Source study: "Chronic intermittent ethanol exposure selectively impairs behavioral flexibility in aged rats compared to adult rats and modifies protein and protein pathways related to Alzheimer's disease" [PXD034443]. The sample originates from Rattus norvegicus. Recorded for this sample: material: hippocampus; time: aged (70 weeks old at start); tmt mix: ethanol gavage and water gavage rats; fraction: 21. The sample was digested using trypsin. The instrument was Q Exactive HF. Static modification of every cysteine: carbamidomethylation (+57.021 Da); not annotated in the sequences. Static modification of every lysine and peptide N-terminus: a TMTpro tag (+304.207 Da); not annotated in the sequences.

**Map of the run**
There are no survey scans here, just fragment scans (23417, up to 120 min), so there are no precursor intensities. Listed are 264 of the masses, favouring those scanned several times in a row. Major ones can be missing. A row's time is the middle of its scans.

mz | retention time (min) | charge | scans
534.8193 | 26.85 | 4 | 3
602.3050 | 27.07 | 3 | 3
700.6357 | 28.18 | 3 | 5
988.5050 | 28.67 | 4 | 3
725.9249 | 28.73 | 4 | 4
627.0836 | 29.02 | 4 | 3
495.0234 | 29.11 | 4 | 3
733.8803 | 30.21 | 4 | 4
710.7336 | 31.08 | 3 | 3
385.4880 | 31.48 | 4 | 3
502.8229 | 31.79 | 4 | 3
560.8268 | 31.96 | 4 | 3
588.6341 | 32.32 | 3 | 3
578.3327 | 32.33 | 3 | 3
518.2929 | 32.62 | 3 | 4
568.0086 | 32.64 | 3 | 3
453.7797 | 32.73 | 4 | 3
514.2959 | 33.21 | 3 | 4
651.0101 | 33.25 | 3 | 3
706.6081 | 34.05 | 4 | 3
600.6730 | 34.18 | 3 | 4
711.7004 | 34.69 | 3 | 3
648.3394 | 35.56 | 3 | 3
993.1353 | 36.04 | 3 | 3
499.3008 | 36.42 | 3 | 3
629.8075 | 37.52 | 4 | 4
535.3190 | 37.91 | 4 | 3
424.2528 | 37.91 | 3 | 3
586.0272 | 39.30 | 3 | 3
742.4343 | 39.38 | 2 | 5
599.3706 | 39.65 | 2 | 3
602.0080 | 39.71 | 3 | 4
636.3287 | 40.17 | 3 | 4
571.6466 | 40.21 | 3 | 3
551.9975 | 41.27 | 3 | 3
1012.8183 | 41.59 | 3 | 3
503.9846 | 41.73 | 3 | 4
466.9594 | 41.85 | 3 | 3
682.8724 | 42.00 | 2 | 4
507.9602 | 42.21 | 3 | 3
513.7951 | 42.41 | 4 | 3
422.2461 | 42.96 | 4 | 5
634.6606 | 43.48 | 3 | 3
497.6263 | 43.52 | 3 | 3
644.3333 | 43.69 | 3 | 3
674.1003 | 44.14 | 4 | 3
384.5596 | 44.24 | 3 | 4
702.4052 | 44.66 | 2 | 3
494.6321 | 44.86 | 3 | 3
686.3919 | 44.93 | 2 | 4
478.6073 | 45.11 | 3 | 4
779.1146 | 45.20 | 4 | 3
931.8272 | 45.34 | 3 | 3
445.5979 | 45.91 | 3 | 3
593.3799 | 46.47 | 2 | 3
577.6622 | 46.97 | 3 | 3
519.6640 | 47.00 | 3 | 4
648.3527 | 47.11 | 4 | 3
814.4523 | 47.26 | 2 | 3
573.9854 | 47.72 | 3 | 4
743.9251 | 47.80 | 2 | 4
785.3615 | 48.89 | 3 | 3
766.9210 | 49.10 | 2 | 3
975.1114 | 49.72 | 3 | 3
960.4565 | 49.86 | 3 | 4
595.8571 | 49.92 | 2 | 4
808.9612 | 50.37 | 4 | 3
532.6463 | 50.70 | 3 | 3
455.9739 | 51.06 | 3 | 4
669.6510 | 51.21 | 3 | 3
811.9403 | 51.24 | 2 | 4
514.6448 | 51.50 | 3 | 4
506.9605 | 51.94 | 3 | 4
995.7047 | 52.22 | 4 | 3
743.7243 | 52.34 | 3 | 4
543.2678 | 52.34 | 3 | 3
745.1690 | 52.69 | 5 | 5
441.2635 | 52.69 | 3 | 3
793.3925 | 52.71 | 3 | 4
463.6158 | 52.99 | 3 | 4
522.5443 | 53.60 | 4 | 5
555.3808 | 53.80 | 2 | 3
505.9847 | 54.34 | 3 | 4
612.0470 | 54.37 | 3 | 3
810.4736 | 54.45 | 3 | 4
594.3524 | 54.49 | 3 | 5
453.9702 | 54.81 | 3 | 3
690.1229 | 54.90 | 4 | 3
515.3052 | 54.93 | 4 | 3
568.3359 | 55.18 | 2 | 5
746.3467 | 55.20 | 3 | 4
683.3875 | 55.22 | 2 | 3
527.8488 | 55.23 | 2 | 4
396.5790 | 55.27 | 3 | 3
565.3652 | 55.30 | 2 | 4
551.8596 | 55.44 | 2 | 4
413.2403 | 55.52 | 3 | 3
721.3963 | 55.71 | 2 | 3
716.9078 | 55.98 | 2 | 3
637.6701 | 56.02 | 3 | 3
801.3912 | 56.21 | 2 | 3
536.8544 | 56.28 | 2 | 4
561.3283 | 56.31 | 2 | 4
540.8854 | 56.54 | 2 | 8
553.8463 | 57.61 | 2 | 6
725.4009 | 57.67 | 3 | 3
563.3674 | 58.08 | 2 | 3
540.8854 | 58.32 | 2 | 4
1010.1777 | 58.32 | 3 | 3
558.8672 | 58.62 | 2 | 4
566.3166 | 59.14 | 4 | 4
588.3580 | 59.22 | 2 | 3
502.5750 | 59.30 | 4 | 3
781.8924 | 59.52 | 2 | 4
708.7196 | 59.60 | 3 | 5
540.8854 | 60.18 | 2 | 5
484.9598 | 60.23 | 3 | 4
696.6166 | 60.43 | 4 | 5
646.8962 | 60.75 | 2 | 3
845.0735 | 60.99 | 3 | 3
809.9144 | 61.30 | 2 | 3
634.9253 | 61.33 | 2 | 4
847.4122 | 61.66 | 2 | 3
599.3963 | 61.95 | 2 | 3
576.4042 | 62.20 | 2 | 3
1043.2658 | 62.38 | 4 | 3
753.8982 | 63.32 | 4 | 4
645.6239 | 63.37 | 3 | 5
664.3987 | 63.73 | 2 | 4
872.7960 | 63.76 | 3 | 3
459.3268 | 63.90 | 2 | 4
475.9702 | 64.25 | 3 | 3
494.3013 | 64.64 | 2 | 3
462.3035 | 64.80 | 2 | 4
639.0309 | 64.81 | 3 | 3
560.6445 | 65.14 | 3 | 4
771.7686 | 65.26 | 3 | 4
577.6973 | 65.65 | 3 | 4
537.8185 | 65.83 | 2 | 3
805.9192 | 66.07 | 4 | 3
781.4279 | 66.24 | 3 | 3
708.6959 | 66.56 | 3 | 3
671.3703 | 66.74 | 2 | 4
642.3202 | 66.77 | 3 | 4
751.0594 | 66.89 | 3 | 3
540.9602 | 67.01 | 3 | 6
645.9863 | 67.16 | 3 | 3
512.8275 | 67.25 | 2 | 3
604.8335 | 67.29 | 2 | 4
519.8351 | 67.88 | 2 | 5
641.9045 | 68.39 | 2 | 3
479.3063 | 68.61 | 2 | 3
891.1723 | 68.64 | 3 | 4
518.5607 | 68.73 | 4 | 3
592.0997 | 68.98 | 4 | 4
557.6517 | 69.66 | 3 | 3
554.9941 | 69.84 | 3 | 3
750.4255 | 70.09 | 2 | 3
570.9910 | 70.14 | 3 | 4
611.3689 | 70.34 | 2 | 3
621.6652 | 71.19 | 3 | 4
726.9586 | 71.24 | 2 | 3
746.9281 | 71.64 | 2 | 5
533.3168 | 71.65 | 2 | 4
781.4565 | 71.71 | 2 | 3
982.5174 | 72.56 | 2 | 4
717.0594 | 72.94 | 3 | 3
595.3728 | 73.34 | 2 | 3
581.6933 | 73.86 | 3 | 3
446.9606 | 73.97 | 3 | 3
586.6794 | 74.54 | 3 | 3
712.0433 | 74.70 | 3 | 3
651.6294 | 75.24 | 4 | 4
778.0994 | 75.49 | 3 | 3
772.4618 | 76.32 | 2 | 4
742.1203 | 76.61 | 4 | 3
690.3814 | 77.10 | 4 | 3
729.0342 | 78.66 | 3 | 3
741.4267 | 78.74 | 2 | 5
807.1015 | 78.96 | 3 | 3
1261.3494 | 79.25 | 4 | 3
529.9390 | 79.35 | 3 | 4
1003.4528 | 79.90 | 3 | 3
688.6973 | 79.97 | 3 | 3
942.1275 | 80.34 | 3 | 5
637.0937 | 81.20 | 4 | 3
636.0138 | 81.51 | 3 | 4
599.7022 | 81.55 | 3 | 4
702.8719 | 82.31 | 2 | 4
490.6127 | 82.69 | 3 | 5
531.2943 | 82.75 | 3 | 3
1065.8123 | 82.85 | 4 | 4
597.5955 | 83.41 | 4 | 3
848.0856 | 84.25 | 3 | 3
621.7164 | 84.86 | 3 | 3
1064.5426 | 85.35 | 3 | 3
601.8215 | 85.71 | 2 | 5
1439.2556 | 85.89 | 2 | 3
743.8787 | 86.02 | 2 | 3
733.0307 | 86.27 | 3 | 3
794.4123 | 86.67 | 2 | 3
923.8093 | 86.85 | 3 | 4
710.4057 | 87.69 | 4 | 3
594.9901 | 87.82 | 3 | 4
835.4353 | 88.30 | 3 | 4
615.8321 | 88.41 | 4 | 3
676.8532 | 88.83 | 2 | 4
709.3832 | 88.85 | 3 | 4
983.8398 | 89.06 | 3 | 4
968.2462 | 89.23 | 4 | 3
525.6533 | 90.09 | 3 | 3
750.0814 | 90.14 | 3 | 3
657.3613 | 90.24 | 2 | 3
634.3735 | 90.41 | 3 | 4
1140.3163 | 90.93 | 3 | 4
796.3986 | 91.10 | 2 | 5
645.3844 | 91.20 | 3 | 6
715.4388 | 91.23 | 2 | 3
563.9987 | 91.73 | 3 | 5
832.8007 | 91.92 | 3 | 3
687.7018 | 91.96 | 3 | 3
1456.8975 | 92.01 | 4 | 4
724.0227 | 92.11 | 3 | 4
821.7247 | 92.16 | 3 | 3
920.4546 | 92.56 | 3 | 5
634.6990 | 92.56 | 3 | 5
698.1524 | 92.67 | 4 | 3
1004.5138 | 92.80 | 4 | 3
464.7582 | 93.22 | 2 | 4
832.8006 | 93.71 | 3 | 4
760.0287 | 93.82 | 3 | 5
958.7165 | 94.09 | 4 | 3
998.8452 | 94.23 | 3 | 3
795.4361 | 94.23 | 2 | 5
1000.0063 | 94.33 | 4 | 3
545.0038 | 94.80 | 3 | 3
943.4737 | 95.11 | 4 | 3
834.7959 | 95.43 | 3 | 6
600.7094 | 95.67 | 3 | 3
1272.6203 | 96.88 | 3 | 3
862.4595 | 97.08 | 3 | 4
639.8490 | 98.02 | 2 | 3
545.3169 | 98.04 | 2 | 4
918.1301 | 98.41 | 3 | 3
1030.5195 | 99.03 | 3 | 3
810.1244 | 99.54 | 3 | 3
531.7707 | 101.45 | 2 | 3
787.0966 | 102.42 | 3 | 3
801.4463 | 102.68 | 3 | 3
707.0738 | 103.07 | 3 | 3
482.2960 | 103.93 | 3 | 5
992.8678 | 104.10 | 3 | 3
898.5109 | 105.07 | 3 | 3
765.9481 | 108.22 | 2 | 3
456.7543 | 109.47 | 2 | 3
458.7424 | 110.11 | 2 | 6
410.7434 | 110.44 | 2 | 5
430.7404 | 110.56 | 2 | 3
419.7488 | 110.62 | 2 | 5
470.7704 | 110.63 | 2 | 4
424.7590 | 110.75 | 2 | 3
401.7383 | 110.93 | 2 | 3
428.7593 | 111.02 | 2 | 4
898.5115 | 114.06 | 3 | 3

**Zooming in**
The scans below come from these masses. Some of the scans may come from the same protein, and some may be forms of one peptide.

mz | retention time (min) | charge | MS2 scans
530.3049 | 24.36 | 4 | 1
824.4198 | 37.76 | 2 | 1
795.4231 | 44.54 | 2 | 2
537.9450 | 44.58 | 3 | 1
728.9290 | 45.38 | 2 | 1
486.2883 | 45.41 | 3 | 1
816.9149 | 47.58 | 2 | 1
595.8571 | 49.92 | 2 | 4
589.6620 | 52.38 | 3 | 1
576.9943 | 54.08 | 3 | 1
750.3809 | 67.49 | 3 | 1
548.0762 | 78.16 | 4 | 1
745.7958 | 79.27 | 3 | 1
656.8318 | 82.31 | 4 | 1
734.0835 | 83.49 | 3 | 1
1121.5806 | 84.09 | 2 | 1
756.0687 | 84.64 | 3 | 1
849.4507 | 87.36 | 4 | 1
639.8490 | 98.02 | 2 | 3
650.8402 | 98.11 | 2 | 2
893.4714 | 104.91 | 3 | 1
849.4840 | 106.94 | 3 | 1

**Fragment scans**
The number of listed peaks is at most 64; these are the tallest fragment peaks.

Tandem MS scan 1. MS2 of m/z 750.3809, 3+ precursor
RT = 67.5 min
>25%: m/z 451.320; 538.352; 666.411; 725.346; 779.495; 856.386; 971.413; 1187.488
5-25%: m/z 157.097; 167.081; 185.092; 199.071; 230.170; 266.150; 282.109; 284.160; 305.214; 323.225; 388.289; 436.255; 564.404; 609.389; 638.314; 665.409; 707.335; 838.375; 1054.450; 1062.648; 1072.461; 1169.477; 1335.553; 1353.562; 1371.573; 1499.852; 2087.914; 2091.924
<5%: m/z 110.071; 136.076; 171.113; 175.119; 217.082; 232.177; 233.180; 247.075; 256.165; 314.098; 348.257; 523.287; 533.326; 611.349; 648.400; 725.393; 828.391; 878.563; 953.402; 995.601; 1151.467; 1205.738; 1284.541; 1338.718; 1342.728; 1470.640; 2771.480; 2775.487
Explained peaks:
y1 +K 451.320
y2 +S 538.352
y3 +A 609.389
y4 +G 666.411
y5 +L 779.495
y6 +V 878.563
y8 +PS 1062.648
b1 +M 436.255
b2 +S 523.287
b3 +D 638.314
b4 +S 725.346
b5 +M 856.386
b6 +D 971.413
b7 +T 1072.461
b8 +D 1187.488
b9 +P 1284.541
b10 +S 1371.573
b11 +V 1470.640
y4-H2O 648.400
b4-H2O 707.335
b5-H2O 838.375
b6-H2O 953.402
b7-H2O 1054.450
b8-H2O 1169.477
b10-H2O 1353.562
a5 828.391
int. PS-CO 157.097
int. PS-H2O 167.081
int. LG 171.113
int. PS 185.092
int. DT-H2O 199.071
int. DT 217.082
int. MD 247.075
int. PSV-H2O 266.150
int. PSV 284.160
intact tag 305.214
Leading candidate: MSDSMDTDPSVLGASK, high, 99%

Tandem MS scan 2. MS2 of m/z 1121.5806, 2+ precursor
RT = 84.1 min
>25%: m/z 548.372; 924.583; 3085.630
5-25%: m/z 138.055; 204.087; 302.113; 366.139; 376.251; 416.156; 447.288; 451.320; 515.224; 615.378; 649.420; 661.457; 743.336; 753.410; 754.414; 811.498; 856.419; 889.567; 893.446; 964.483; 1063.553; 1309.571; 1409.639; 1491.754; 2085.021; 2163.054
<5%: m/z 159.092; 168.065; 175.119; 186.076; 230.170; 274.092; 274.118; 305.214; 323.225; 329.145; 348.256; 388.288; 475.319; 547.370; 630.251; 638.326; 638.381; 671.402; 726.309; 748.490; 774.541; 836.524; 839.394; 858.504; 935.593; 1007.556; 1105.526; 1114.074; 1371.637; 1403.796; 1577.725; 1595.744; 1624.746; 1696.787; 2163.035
Explained peaks:
y1 +R 175.119
y6 638.326
y9 +PAS 893.446
y10 +A 964.483
y11 +V 1063.553
y16 1624.746
intact tag 305.214
Leading candidate: LTVTSEEDVAPASPGPPDR, fairly high, 85%

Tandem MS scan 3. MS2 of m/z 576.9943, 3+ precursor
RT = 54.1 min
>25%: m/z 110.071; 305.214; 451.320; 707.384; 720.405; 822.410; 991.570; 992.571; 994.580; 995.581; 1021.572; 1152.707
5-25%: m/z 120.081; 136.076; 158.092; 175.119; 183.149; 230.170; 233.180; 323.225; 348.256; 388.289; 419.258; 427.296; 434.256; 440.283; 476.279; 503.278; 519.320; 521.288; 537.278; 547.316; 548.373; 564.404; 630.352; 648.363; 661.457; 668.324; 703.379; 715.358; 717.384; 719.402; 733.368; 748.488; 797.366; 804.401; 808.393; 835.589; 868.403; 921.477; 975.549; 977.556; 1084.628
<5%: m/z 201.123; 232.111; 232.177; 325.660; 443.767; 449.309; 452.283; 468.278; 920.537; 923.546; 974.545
Explained peaks:
y1 +K 451.320
y2 +L 564.404
y3 +P 661.457
y4 +S 748.488
y9^2 648.363
b1 +E 434.256
b2 +S 521.288
b3 +M(ox) 668.324
b4 +E 797.366
b5 +A 868.403
b2-H2O 503.278
b4-CH4SO 733.368
b5-CH4SO 804.401
intact tag 305.214
Leading candidate: ESM(ox)EAISPLK, fairly high, 90%

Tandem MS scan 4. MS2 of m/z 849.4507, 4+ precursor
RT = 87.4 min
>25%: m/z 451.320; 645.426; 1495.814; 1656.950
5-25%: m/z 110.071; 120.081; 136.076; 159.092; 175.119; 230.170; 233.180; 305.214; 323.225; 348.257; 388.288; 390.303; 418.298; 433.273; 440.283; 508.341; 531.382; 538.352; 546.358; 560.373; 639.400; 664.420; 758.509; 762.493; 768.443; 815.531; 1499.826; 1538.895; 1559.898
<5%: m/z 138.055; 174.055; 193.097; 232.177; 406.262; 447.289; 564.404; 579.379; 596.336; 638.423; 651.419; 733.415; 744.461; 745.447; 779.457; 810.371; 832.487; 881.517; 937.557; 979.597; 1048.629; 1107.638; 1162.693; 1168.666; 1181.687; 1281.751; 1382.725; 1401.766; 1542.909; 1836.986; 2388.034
Explained peaks: none
Leading candidate: not identified

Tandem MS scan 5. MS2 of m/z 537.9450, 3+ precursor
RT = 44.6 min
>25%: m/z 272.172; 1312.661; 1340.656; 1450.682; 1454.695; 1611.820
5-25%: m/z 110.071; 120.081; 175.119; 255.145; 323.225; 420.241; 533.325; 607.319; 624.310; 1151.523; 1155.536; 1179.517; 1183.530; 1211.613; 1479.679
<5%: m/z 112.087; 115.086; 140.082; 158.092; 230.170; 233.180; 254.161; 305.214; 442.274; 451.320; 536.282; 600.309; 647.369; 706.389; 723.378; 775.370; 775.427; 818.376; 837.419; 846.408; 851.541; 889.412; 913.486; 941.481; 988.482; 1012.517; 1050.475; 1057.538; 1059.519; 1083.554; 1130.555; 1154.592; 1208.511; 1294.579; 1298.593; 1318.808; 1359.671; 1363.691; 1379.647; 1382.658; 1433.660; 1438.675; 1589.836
Explained peaks: none
Leading candidate: no reliable match

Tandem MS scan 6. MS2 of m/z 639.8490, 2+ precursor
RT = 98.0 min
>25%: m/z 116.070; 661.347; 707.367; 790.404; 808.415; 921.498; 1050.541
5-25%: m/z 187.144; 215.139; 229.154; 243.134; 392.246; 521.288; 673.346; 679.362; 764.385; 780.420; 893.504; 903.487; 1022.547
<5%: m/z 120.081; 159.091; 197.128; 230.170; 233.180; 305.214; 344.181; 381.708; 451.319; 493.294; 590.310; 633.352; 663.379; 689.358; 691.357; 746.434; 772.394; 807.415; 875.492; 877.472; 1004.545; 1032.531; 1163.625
Explained peaks:
y1 +P 116.070
y2 +L 229.154
b1 +S 392.246
b2 +E 521.288
b3 +W 707.367
b4 +T 808.415
b5 +L 921.498
b6 +E 1050.541
b7 +L 1163.625
b3-H2O 689.358
b4-H2O 790.404
b5-H2O 903.487
b6-H2O 1032.531
a2 493.294
a4 780.420
a5 893.504
a6 1022.547
int. TL-CO 187.144
int. TL-H2O 197.128
int. TL 215.139
int. LE 243.134
int. TLE 344.181
Imm-W 159.091
intact tag 305.214
Leading candidate: SEWTLELP, high, 99%

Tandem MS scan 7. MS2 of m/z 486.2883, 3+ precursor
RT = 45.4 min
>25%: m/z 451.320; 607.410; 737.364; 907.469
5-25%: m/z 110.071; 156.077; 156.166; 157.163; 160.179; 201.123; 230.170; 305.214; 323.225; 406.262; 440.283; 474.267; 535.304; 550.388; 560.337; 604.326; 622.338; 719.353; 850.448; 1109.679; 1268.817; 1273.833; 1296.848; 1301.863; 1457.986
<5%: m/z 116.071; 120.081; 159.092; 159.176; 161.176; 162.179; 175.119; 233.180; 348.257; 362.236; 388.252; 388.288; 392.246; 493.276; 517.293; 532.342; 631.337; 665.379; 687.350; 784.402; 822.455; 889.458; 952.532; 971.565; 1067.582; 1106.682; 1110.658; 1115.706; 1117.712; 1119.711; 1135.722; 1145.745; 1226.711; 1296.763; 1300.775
Explained peaks:
y1 +K 451.320
y2 +V 550.388
y3 +G 607.410
b1 +T 406.262
b2 +E 535.304
b3 +S 622.338
b4 +D 737.364
b5 +L 850.448
b6 +G 907.469
b2-H2O 517.293
b3-H2O 604.326
b4-H2O 719.353
b6-H2O 889.458
a5 822.455
intact tag 305.214
Leading candidate: TESDLGVK, high, 99%

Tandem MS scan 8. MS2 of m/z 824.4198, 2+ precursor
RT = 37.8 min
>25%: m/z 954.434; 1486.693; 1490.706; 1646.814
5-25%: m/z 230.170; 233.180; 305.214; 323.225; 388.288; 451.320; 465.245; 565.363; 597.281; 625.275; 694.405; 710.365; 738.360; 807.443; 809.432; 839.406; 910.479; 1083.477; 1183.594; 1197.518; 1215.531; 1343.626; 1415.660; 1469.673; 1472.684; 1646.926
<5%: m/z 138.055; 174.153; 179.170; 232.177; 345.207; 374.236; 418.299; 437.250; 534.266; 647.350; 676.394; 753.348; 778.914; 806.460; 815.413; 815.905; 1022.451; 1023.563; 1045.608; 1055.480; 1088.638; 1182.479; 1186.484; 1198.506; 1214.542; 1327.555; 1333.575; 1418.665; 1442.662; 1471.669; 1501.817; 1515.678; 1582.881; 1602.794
Explained peaks:
y1 +K 451.320
y2 +N 565.363
y3 +E 694.405
y4 +D 809.432
y5 +T 910.479
y6 +L 1023.563
y7 +C 1183.594
b1 +C 465.245
b2 +C 625.275
b3 +L 738.360
b4 +T 839.406
b5 +D 954.434
b6 +E 1083.477
b7 +N 1197.518
y3-H2O 676.394
a1 437.250
a2 597.281
a3 710.365
a6 1055.480
parent-H2O^2 815.413
parent-NH3^2 815.905
intact tag 305.214
Leading candidate: CCLTDENK, high, 99%

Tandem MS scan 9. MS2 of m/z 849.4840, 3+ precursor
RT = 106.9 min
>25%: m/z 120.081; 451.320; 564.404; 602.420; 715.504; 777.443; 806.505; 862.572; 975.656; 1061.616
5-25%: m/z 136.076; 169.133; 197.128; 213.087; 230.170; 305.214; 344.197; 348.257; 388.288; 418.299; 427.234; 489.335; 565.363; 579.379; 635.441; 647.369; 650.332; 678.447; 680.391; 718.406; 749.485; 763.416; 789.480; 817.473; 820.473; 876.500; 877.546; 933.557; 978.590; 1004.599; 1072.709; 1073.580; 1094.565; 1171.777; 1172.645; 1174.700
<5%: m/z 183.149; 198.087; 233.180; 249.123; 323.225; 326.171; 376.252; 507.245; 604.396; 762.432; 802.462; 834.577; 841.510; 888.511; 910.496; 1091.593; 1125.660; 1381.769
Explained peaks:
y1 +K 451.320
y2 +Q 579.379
y3 +V 678.447
y4 +Y 841.510
b3 +SIV 604.396
b5 +SE 820.473
b6 +L 933.557
b7 +A 1004.599
b8 +G 1061.616
b9 +L 1174.700
y11-NH3^2 763.416
b5-H2O 802.462
Imm-Y 136.076
intact tag 305.214
Leading candidate: SIVSELAGLLSAMEYVQK, high, 98%
Probably co-isolated: LAIIFLPVFTFTAGNALK [z=3] - b2 489.335, y2 564.404, b3 602.420, y3 635.441, b4 715.504, y4 749.485, y5 806.505, b5 862.572, y6 877.546, b6 975.656, y7 978.590, b7 1072.709, y8 1125.660, b8 1171.777

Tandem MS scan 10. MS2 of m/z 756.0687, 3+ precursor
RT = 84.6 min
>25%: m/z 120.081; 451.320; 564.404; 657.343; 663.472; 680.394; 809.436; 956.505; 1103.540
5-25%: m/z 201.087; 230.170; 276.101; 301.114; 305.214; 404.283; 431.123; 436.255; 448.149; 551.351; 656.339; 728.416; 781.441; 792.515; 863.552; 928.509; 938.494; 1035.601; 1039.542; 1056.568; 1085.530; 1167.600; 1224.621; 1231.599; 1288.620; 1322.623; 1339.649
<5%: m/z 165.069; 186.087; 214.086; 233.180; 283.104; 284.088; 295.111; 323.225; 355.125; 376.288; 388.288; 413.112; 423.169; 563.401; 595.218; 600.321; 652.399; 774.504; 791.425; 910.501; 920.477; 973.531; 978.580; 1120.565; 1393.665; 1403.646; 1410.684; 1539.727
Explained peaks:
y1 +K 451.320
y2 +L 564.404
y3 +V 663.472
y4 +E 792.515
y5 +A 863.552
y6 +D 978.580
y7 +G 1035.601
b1 +V 404.283
b2 +F 551.351
b3 +E 680.394
b4 +E 809.436
b5 +F 956.505
b6 +M(ox) 1103.540
b7 +Q 1231.599
b8 +G 1288.620
b9 +D 1403.646
y4-H2O 774.504
b4-H2O 791.425
b5-H2O 938.494
b6-CH4SO 1039.542
b6-H2O 1085.530
b7-CH4SO 1167.600
b8-CH4SO 1224.621
b9-CH4SO 1339.649
b10-CH4SO 1410.684
b11-CH4SO 1539.727
a1 376.288
a3 652.399
a4 781.441
a5 928.509
int. QG 186.087
int. AE 201.087
int. M(ox)Q 276.101
int. FM(ox) 295.111
int. QGD 301.114
int. FM(ox)Q 423.169
int. M(ox)QGD 448.149
Imm-F 120.081
intact tag 305.214
Leading candidate: VFEEFM(ox)QGDAEVLK, high, 99%

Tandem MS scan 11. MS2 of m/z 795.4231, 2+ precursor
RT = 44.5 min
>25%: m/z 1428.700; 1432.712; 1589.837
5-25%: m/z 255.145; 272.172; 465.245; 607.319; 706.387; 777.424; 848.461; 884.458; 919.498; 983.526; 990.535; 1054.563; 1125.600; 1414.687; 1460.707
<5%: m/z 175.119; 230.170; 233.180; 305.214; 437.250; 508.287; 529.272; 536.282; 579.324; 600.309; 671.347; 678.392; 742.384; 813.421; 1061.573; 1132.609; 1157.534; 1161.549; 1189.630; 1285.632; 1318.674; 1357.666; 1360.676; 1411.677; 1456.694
Explained peaks:
y1 +R 175.119
y2 +P 272.172
y5 +AGE 529.272
y6 +A 600.309
y7 +A 671.347
y8 +A 742.384
y9 +A 813.421
y10 +A 884.458
y11 +V 983.526
y12 +A 1054.563
y13 +A 1125.600
b1 +C 465.245
b2 +A 536.282
b3 +A 607.319
b4 +V 706.387
b5 +A 777.424
b6 +A 848.461
b7 +A 919.498
b8 +A 990.535
b9 +A 1061.573
b10 +A 1132.609
b11 +G 1189.630
b12 +E 1318.674
y2-NH3 255.145
a1 437.250
a2 508.287
a3 579.324
a4 678.392
parent 1589.837
intact tag 305.214
Leading candidate: CAAVAAAAAAGEPR, high, 99%

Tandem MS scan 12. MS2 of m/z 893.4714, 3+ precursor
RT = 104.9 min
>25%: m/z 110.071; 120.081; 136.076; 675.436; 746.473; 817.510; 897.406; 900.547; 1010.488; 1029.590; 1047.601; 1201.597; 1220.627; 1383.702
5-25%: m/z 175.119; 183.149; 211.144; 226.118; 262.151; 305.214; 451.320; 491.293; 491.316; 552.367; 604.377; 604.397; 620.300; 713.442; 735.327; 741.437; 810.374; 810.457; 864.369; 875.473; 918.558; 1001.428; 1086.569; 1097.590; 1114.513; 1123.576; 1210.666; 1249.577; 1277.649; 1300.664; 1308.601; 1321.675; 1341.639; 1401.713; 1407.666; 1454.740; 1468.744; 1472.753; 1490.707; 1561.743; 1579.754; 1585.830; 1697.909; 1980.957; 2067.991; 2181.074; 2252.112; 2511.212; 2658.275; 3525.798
Explained peaks:
y1 +R 175.119
y2 +S 262.151
y7 810.374
y8 +S 897.406
y9 +L 1010.488
y10 +L 1123.576
y11 +P 1220.627
y12 +T 1321.675
y13 +F 1468.744
b2 +SV 491.316
b3 +L 604.397
b4 +A 675.436
b5 +A 746.473
b6 +A 817.510
b7 +T 918.558
b8 +E 1047.601
b9 +Y 1210.666
b7-H2O 900.547
b8-H2O 1029.590
int. PL-CO 183.149
int. PL 211.144
Imm-F 120.081
Imm-Y 136.076
intact tag 305.214
Leading candidate: SVLAAATEYFTPLLSGQFSESR, high, 99%

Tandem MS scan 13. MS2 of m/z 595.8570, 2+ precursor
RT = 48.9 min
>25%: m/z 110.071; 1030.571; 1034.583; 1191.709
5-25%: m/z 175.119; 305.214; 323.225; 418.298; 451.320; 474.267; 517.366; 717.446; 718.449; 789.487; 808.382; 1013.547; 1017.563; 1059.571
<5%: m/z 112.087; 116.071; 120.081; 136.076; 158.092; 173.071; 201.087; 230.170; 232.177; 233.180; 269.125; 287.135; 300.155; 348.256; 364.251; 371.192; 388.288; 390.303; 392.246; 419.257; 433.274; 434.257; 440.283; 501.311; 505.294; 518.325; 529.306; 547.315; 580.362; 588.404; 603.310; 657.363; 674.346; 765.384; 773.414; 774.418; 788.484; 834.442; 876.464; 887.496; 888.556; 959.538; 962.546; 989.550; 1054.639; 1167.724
Explained peaks:
y1 +R 175.119
y4 +AVE 474.267
y5 +E 603.310
y6 +A 674.346
y7 +V 773.414
b1 +L 418.298
b2 +V 517.366
b3 +A 588.404
b4 +E 717.446
b5 +A 788.484
y1-NH3 158.092
y2-NH3 287.135
a1 390.303
Imm-R-NH3 112.087
intact tag 305.214
Leading candidate: LVAEAVER, fairly high, 90%

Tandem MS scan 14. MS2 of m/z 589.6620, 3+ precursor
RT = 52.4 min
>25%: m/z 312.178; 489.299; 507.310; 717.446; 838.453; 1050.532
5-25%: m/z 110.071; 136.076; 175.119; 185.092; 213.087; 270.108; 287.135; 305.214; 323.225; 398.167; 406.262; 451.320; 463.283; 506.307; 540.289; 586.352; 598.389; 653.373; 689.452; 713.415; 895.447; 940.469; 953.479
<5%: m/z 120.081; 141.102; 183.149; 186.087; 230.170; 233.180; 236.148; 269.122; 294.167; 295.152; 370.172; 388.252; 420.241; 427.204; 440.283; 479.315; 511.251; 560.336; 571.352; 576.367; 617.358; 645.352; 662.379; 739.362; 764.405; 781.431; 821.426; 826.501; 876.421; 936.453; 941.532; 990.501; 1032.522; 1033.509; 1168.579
Explained peaks:
y1 +R 175.119
y2 +H 312.178
y3 +D 427.204
y4 +L 540.289
y5 +I 653.373
y6 +Q 781.431
y7 +G 838.453
y8 +D 953.479
y9 +P 1050.532
b1 +T 406.262
b2 +T 507.310
b4 +PL 717.446
y2-H2O 294.167
y2-NH3 295.152
y6-NH3 764.405
y7-NH3 821.426
y8-NH3 936.453
y9-H2O 1032.522
y9-NH3 1033.509
b2-H2O 489.299
b3-H2O 586.352
a2 479.315
a3 576.367
a4 689.452
int. PD-CO 185.092
int. GQ 186.087
int. PD 213.087
int. PDG 270.108
int. PDGQ 398.167
int. PDGQI 511.251
Imm-H 110.071
intact tag 305.214
Leading candidate: TTPLPDGQILDHR, high, 99%

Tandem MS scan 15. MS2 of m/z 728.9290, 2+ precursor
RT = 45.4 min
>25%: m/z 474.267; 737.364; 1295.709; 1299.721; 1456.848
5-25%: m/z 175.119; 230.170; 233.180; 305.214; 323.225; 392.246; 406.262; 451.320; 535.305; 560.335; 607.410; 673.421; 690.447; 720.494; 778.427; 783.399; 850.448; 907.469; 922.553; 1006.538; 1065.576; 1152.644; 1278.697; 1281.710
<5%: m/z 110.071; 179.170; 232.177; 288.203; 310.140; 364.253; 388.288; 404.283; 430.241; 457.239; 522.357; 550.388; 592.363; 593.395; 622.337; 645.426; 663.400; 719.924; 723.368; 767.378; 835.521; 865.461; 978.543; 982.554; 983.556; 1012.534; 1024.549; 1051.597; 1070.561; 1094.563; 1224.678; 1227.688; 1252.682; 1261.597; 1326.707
The same neutral mass as scan 7, in a different charge state and at about the same time. Recurring here: that scan's b2, b3, b4, b5, b6, y1, y2 and y3.
Explained peaks:
y1 +K 451.320
y2 +V 550.388
y3 +G 607.410
y4 +L 720.494
y5 +D 835.521
y6 +S 922.553
y7 +E 1051.597
b1 +T 406.262
b2 +E 535.305
b3 +S 622.337
b4 +D 737.364
b5 +L 850.448
b6 +G 907.469
b7 +V 1006.538
a7 978.543
parent-H2O^2 719.924
parent 1456.848
intact tag 305.214
Leading candidate: TESDLGVK, high, 99%
Probably co-isolated: VSTADSTQVDGGAPAAK [z=3] - y2 522.357, b3 592.363, y3 593.395, b4 663.400, y4 690.447, b5 778.427, b6 865.461, b8 1094.563

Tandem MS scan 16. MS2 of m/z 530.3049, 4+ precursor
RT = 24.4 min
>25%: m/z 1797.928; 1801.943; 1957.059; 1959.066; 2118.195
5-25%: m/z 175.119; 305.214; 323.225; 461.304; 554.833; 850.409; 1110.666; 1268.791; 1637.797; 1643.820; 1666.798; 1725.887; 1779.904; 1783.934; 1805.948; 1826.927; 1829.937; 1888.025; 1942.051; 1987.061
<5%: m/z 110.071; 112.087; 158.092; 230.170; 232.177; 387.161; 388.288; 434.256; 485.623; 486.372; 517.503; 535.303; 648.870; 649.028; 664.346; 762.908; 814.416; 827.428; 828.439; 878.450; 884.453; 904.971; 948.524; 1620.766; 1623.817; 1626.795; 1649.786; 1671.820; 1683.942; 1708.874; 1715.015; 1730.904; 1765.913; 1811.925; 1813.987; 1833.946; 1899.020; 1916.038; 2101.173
Explained peaks:
y1 +R 175.119
y5 1268.791
y7^3 +AD 485.623
b1 +E 434.256
b2 +T 535.303
b3 +E 664.346
b5 +AD 850.409
b7 +KK 1715.015
y1-NH3 158.092
y3-NH3 387.161
parent 2118.195
Imm-R-NH3 112.087
intact tag 305.214
Leading candidate: ETEADKKNDR, fairly high, 90%

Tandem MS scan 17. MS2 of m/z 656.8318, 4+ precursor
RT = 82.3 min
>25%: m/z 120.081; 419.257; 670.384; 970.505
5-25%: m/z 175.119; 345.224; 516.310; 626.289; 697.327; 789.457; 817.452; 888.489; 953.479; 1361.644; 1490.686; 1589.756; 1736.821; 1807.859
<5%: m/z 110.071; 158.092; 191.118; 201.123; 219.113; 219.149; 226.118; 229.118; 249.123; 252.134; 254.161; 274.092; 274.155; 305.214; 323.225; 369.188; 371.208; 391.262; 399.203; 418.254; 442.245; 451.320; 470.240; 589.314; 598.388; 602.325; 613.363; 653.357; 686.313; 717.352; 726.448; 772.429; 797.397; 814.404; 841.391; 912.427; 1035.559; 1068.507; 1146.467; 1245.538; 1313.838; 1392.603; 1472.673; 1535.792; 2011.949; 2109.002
Explained peaks:
y1 +R 175.119
y3 +AV 345.224
y6 +AAD 602.325
y7 +D 717.352
y9 +PR 970.505
y12 +FED 1361.644
y13 +E 1490.686
y14 +V 1589.756
y15 +F 1736.821
y16 +A 1807.859
y18 +GF 2011.949
y19 +P 2109.002
b1 +N 419.257
b2 +P 516.310
b3 +P 613.363
b4 +G 670.384
b5 +F 817.452
b6 +A 888.489
b7 +F 1035.559
y1-NH3 158.092
y4-H2O 442.245
y9-NH3 953.479
y10-NH3 1068.507
y13-H2O 1472.673
b4-NH3 653.357
a1 391.262
a5 789.457
int. FA-CO 191.118
int. VE-CO 201.123
int. FA 219.113
int. VE 229.118
int. PPG 252.134
int. PR 254.161
int. DPR 369.188
int. PPGF 399.203
int. PPGFA 470.240
int. PRDAAD 626.289
Imm-F 120.081
intact tag 305.214
Leading candidate: NPPGFAFVEFEDPRDAADAVR, high, 99%

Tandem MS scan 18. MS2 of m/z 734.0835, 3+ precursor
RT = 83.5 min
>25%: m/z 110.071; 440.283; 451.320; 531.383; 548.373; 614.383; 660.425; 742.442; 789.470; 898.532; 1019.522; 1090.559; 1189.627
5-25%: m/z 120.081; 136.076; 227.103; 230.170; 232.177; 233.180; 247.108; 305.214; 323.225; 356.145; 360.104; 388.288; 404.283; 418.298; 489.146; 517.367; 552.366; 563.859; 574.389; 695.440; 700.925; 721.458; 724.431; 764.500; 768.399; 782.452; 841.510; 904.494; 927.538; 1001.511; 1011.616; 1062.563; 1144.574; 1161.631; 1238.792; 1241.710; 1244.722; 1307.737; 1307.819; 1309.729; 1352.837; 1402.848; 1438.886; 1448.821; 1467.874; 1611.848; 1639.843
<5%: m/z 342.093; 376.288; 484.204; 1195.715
Explained peaks:
y1 +K 451.320
y2 +Y 614.383
y3 +Q 742.442
y4 +V 841.510
y5 +G 898.532
y6 +I 1011.616
b1 +L 418.298
b2 +L 531.383
b3 +E 660.425
b4 +E 789.470
b5 +D 904.494
b6 +D 1019.522
b7 +A 1090.559
b8 +V 1189.627
y3-H2O 724.431
b6-H2O 1001.511
a7 1062.563
a8 1161.631
int. EDD-H2O 342.093
int. EDD 360.104
int. EEDD 489.146
Imm-Y 136.076
intact tag 305.214
Leading candidate: LLEEDDAVIGVQYK, high, 99%

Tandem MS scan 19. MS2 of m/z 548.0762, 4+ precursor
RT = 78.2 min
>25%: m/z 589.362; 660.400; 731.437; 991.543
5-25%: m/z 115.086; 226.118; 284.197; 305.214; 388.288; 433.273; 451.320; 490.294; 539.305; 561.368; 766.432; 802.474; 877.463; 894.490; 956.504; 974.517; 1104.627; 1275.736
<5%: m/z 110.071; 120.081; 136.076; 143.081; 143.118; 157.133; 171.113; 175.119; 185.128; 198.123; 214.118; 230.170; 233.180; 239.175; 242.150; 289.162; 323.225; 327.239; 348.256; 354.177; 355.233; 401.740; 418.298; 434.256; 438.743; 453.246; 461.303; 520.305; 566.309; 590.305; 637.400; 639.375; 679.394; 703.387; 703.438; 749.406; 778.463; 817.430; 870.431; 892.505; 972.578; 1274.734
Explained peaks:
y1 +R 175.119
y2 +N 289.162
y4 +HI 539.305
y6 +QV 766.432
y7 +Q 894.490
y8 +P 991.543
y9 +L 1104.627
y11 +GL 1274.734
b1 +Q 433.273
b2 +G 490.294
b3 +V 589.362
b4 +A 660.400
b5 +A 731.437
b6 +A 802.474
b8 +LG 972.578
y6-NH3 749.406
y7-NH3 877.463
y8-NH3 974.517
a3 561.368
a5 703.438
int. AA-CO 115.086
int. AA 143.081
int. VA-CO 143.118
int. AL-CO 157.133
int. VA 171.113
int. AL 185.128
int. PQ-CO 198.123
int. AAA 214.118
int. PQ 226.118
int. VAA 242.150
int. LGL 284.197
int. PQQ 354.177
int. ALGL 355.233
int. PQQV 453.246
int. PQQVH 590.305
int. PQQVHI 703.387
Imm-H 110.071
intact tag 305.214
Leading candidate: QGVAAALGLLPQQVHINR, high, 99%

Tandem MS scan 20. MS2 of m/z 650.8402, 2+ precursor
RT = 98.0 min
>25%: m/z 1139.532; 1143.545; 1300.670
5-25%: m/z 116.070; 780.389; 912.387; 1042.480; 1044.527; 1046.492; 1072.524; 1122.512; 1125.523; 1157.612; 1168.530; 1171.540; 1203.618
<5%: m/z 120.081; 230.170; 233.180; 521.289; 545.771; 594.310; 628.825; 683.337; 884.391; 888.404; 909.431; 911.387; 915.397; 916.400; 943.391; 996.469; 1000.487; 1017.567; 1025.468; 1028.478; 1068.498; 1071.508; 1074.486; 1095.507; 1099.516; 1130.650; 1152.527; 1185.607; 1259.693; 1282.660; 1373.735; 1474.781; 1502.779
Explained peaks:
y1 +P 116.070
y5 594.310
y6 +W 780.389
y7 +E 909.431
b2 +SE 521.289
b6 1072.524
b7 +L 1185.607
a6 1044.527
a7 1157.612
parent 1300.670
Leading candidate: SEWTLELP with a sodium ion in place of a proton (+21.982 Da) (unlocalised), low, 40%

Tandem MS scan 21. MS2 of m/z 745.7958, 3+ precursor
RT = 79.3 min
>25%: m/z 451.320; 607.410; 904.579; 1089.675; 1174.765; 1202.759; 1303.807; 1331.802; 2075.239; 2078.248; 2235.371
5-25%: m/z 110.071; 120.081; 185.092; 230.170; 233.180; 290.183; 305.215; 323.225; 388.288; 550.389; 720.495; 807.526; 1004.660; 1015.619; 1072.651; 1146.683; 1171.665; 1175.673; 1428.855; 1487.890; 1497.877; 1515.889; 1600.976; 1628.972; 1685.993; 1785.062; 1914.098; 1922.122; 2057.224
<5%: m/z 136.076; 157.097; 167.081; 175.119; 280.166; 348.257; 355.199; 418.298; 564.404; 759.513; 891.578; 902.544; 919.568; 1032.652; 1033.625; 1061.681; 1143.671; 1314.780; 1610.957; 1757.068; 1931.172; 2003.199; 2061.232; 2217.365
Explained peaks:
y1 +K 451.320
y2 +V 550.389
y3 +G 607.410
y4 +L 720.495
y5 +S 807.526
y6 +P 904.579
y7 +E 1033.625
b1 +I 418.298
b5 919.568
b6 +I 1032.652
b7 +G 1089.675
b8 +I 1202.759
b9 +E 1331.802
b10 +P 1428.855
b11 +S 1515.889
b12 +L 1628.972
b13 +G 1685.993
b14 +V 1785.062
b5-NH3 902.544
b6-NH3 1015.619
b7-NH3 1072.651
b9-NH3 1314.780
b11-H2O 1497.877
b12-H2O 1610.957
a5 891.578
a6 1004.660
a7 1061.681
a8 1174.765
a9 1303.807
a11 1487.890
a12 1600.976
a14 1757.068
parent 2235.371
int. GV 157.097
int. PS-H2O 167.081
int. PS 185.092
int. PSLG 355.199
Imm-F 120.081
intact tag 305.215
Leading candidate: IRPTFIGIEPSLGVK, high, 99%

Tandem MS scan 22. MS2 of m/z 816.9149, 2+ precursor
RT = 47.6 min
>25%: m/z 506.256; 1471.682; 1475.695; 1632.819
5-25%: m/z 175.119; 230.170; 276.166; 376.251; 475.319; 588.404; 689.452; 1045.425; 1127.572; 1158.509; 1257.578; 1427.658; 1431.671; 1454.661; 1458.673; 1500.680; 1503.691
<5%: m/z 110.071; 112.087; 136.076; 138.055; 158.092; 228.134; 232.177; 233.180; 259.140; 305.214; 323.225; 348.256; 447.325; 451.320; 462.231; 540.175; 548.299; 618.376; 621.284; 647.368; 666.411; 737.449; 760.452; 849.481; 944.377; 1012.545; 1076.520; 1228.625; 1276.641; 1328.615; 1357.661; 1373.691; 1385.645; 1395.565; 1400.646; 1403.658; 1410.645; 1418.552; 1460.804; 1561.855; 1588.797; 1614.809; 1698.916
Explained peaks:
y1 +R 175.119
y2 +T 276.166
y4 +TE 506.256
y5 +D 621.284
y7 +CY 944.377
y8 +T 1045.425
y9 +I 1158.509
y10 +V 1257.578
b1 +A 376.251
b2 +V 475.319
b3 +I 588.404
b4 +T 689.452
b5 +C 849.481
b6 +Y 1012.545
b7 +D 1127.572
b8 +T 1228.625
b9 +E 1357.661
y1-NH3 158.092
y2-NH3 259.140
a1 348.256
a2 447.325
parent 1632.819
int. TCYD 540.175
Imm-R-NH3 112.087
Imm-Y 136.076
intact tag 305.214
Leading candidate: AVITCYDTETR, high, 99%

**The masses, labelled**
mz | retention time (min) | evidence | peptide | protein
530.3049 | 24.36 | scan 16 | ETEADKKNDR | Mrpl46
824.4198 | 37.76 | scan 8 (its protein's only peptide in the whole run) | CCLTDENK | Dennd10 (rests on one peptide)
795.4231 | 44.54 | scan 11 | CAAVAAAAAAGEPR | Itpka
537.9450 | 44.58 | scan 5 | not assigned | -
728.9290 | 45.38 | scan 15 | TESDLGVK | Mrpl46
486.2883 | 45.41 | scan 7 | TESDLGVK | Mrpl46
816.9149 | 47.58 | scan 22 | AVITCYDTETR | Klhl11
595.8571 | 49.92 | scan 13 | LVAEAVER | Klhl11
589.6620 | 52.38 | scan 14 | TTPLPDGQILDHR | Itpka
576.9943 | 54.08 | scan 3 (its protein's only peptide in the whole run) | ESM(ox)EAISPLK | Actl6a (rests on one peptide)
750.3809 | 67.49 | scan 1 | MSDSMDTDPSVLGASK | Rab3b
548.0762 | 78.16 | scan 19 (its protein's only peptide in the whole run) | QGVAAALGLLPQQVHINR | Ptprr (rests on one peptide)
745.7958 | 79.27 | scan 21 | IRPTFIGIEPSLGVK | Bcat1
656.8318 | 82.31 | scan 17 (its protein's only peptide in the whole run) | NPPGFAFVEFEDPRDAADAVR | Srsf3 (rests on one peptide)
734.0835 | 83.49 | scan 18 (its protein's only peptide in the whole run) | LLEEDDAVIGVQYK | Sqle (rests on one peptide)
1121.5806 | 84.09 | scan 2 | LTVTSEEDVAPASPGPPDR | Itpka
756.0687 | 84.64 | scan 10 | VFEEFM(ox)QGDAEVLK | Itpka
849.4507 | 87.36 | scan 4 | not assigned | -
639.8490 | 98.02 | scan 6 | SEWTLELP | Bcat1
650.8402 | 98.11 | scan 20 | SEWTLELP + a sodium ion in place of a proton (+21.982 Da) (site open) (only a guess) | Bcat1, if the peptide is right
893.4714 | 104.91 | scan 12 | SVLAAATEYFTPLLSGQFSESR | Klhl11
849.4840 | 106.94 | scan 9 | SIVSELAGLLSAMEYVQK | Stat3

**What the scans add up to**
- Scans 2, 10, 11 and 14: 4 peptides of Inositol-trisphosphate 3-kinase A (Itpka, P17105). These scans cover residues 42-55, 82-100, 356-369 and 418-430 of its 459 residues.
- Scans 6 and 21: 2 peptides of Branched-chain-amino-acid aminotransferase, cytosolic (Bcat1, P54690). These scans cover residues 187-201 and 404-411 of its 411 residues. Scan 20 may belong here too.
- Scans 7, 15 and 16: 2 peptides of Large ribosomal subunit protein mL46 (Mrpl46, Q5RK00). These scans cover residues 135-144 and 221-228 of its 277 residues.
- Scans 12, 13 and 22: 3 peptides of Kelch-like protein 11 (Klhl11, D3ZPJ1). These scans cover residues 114-135, 322-329 and 523-533 of its 709 residues.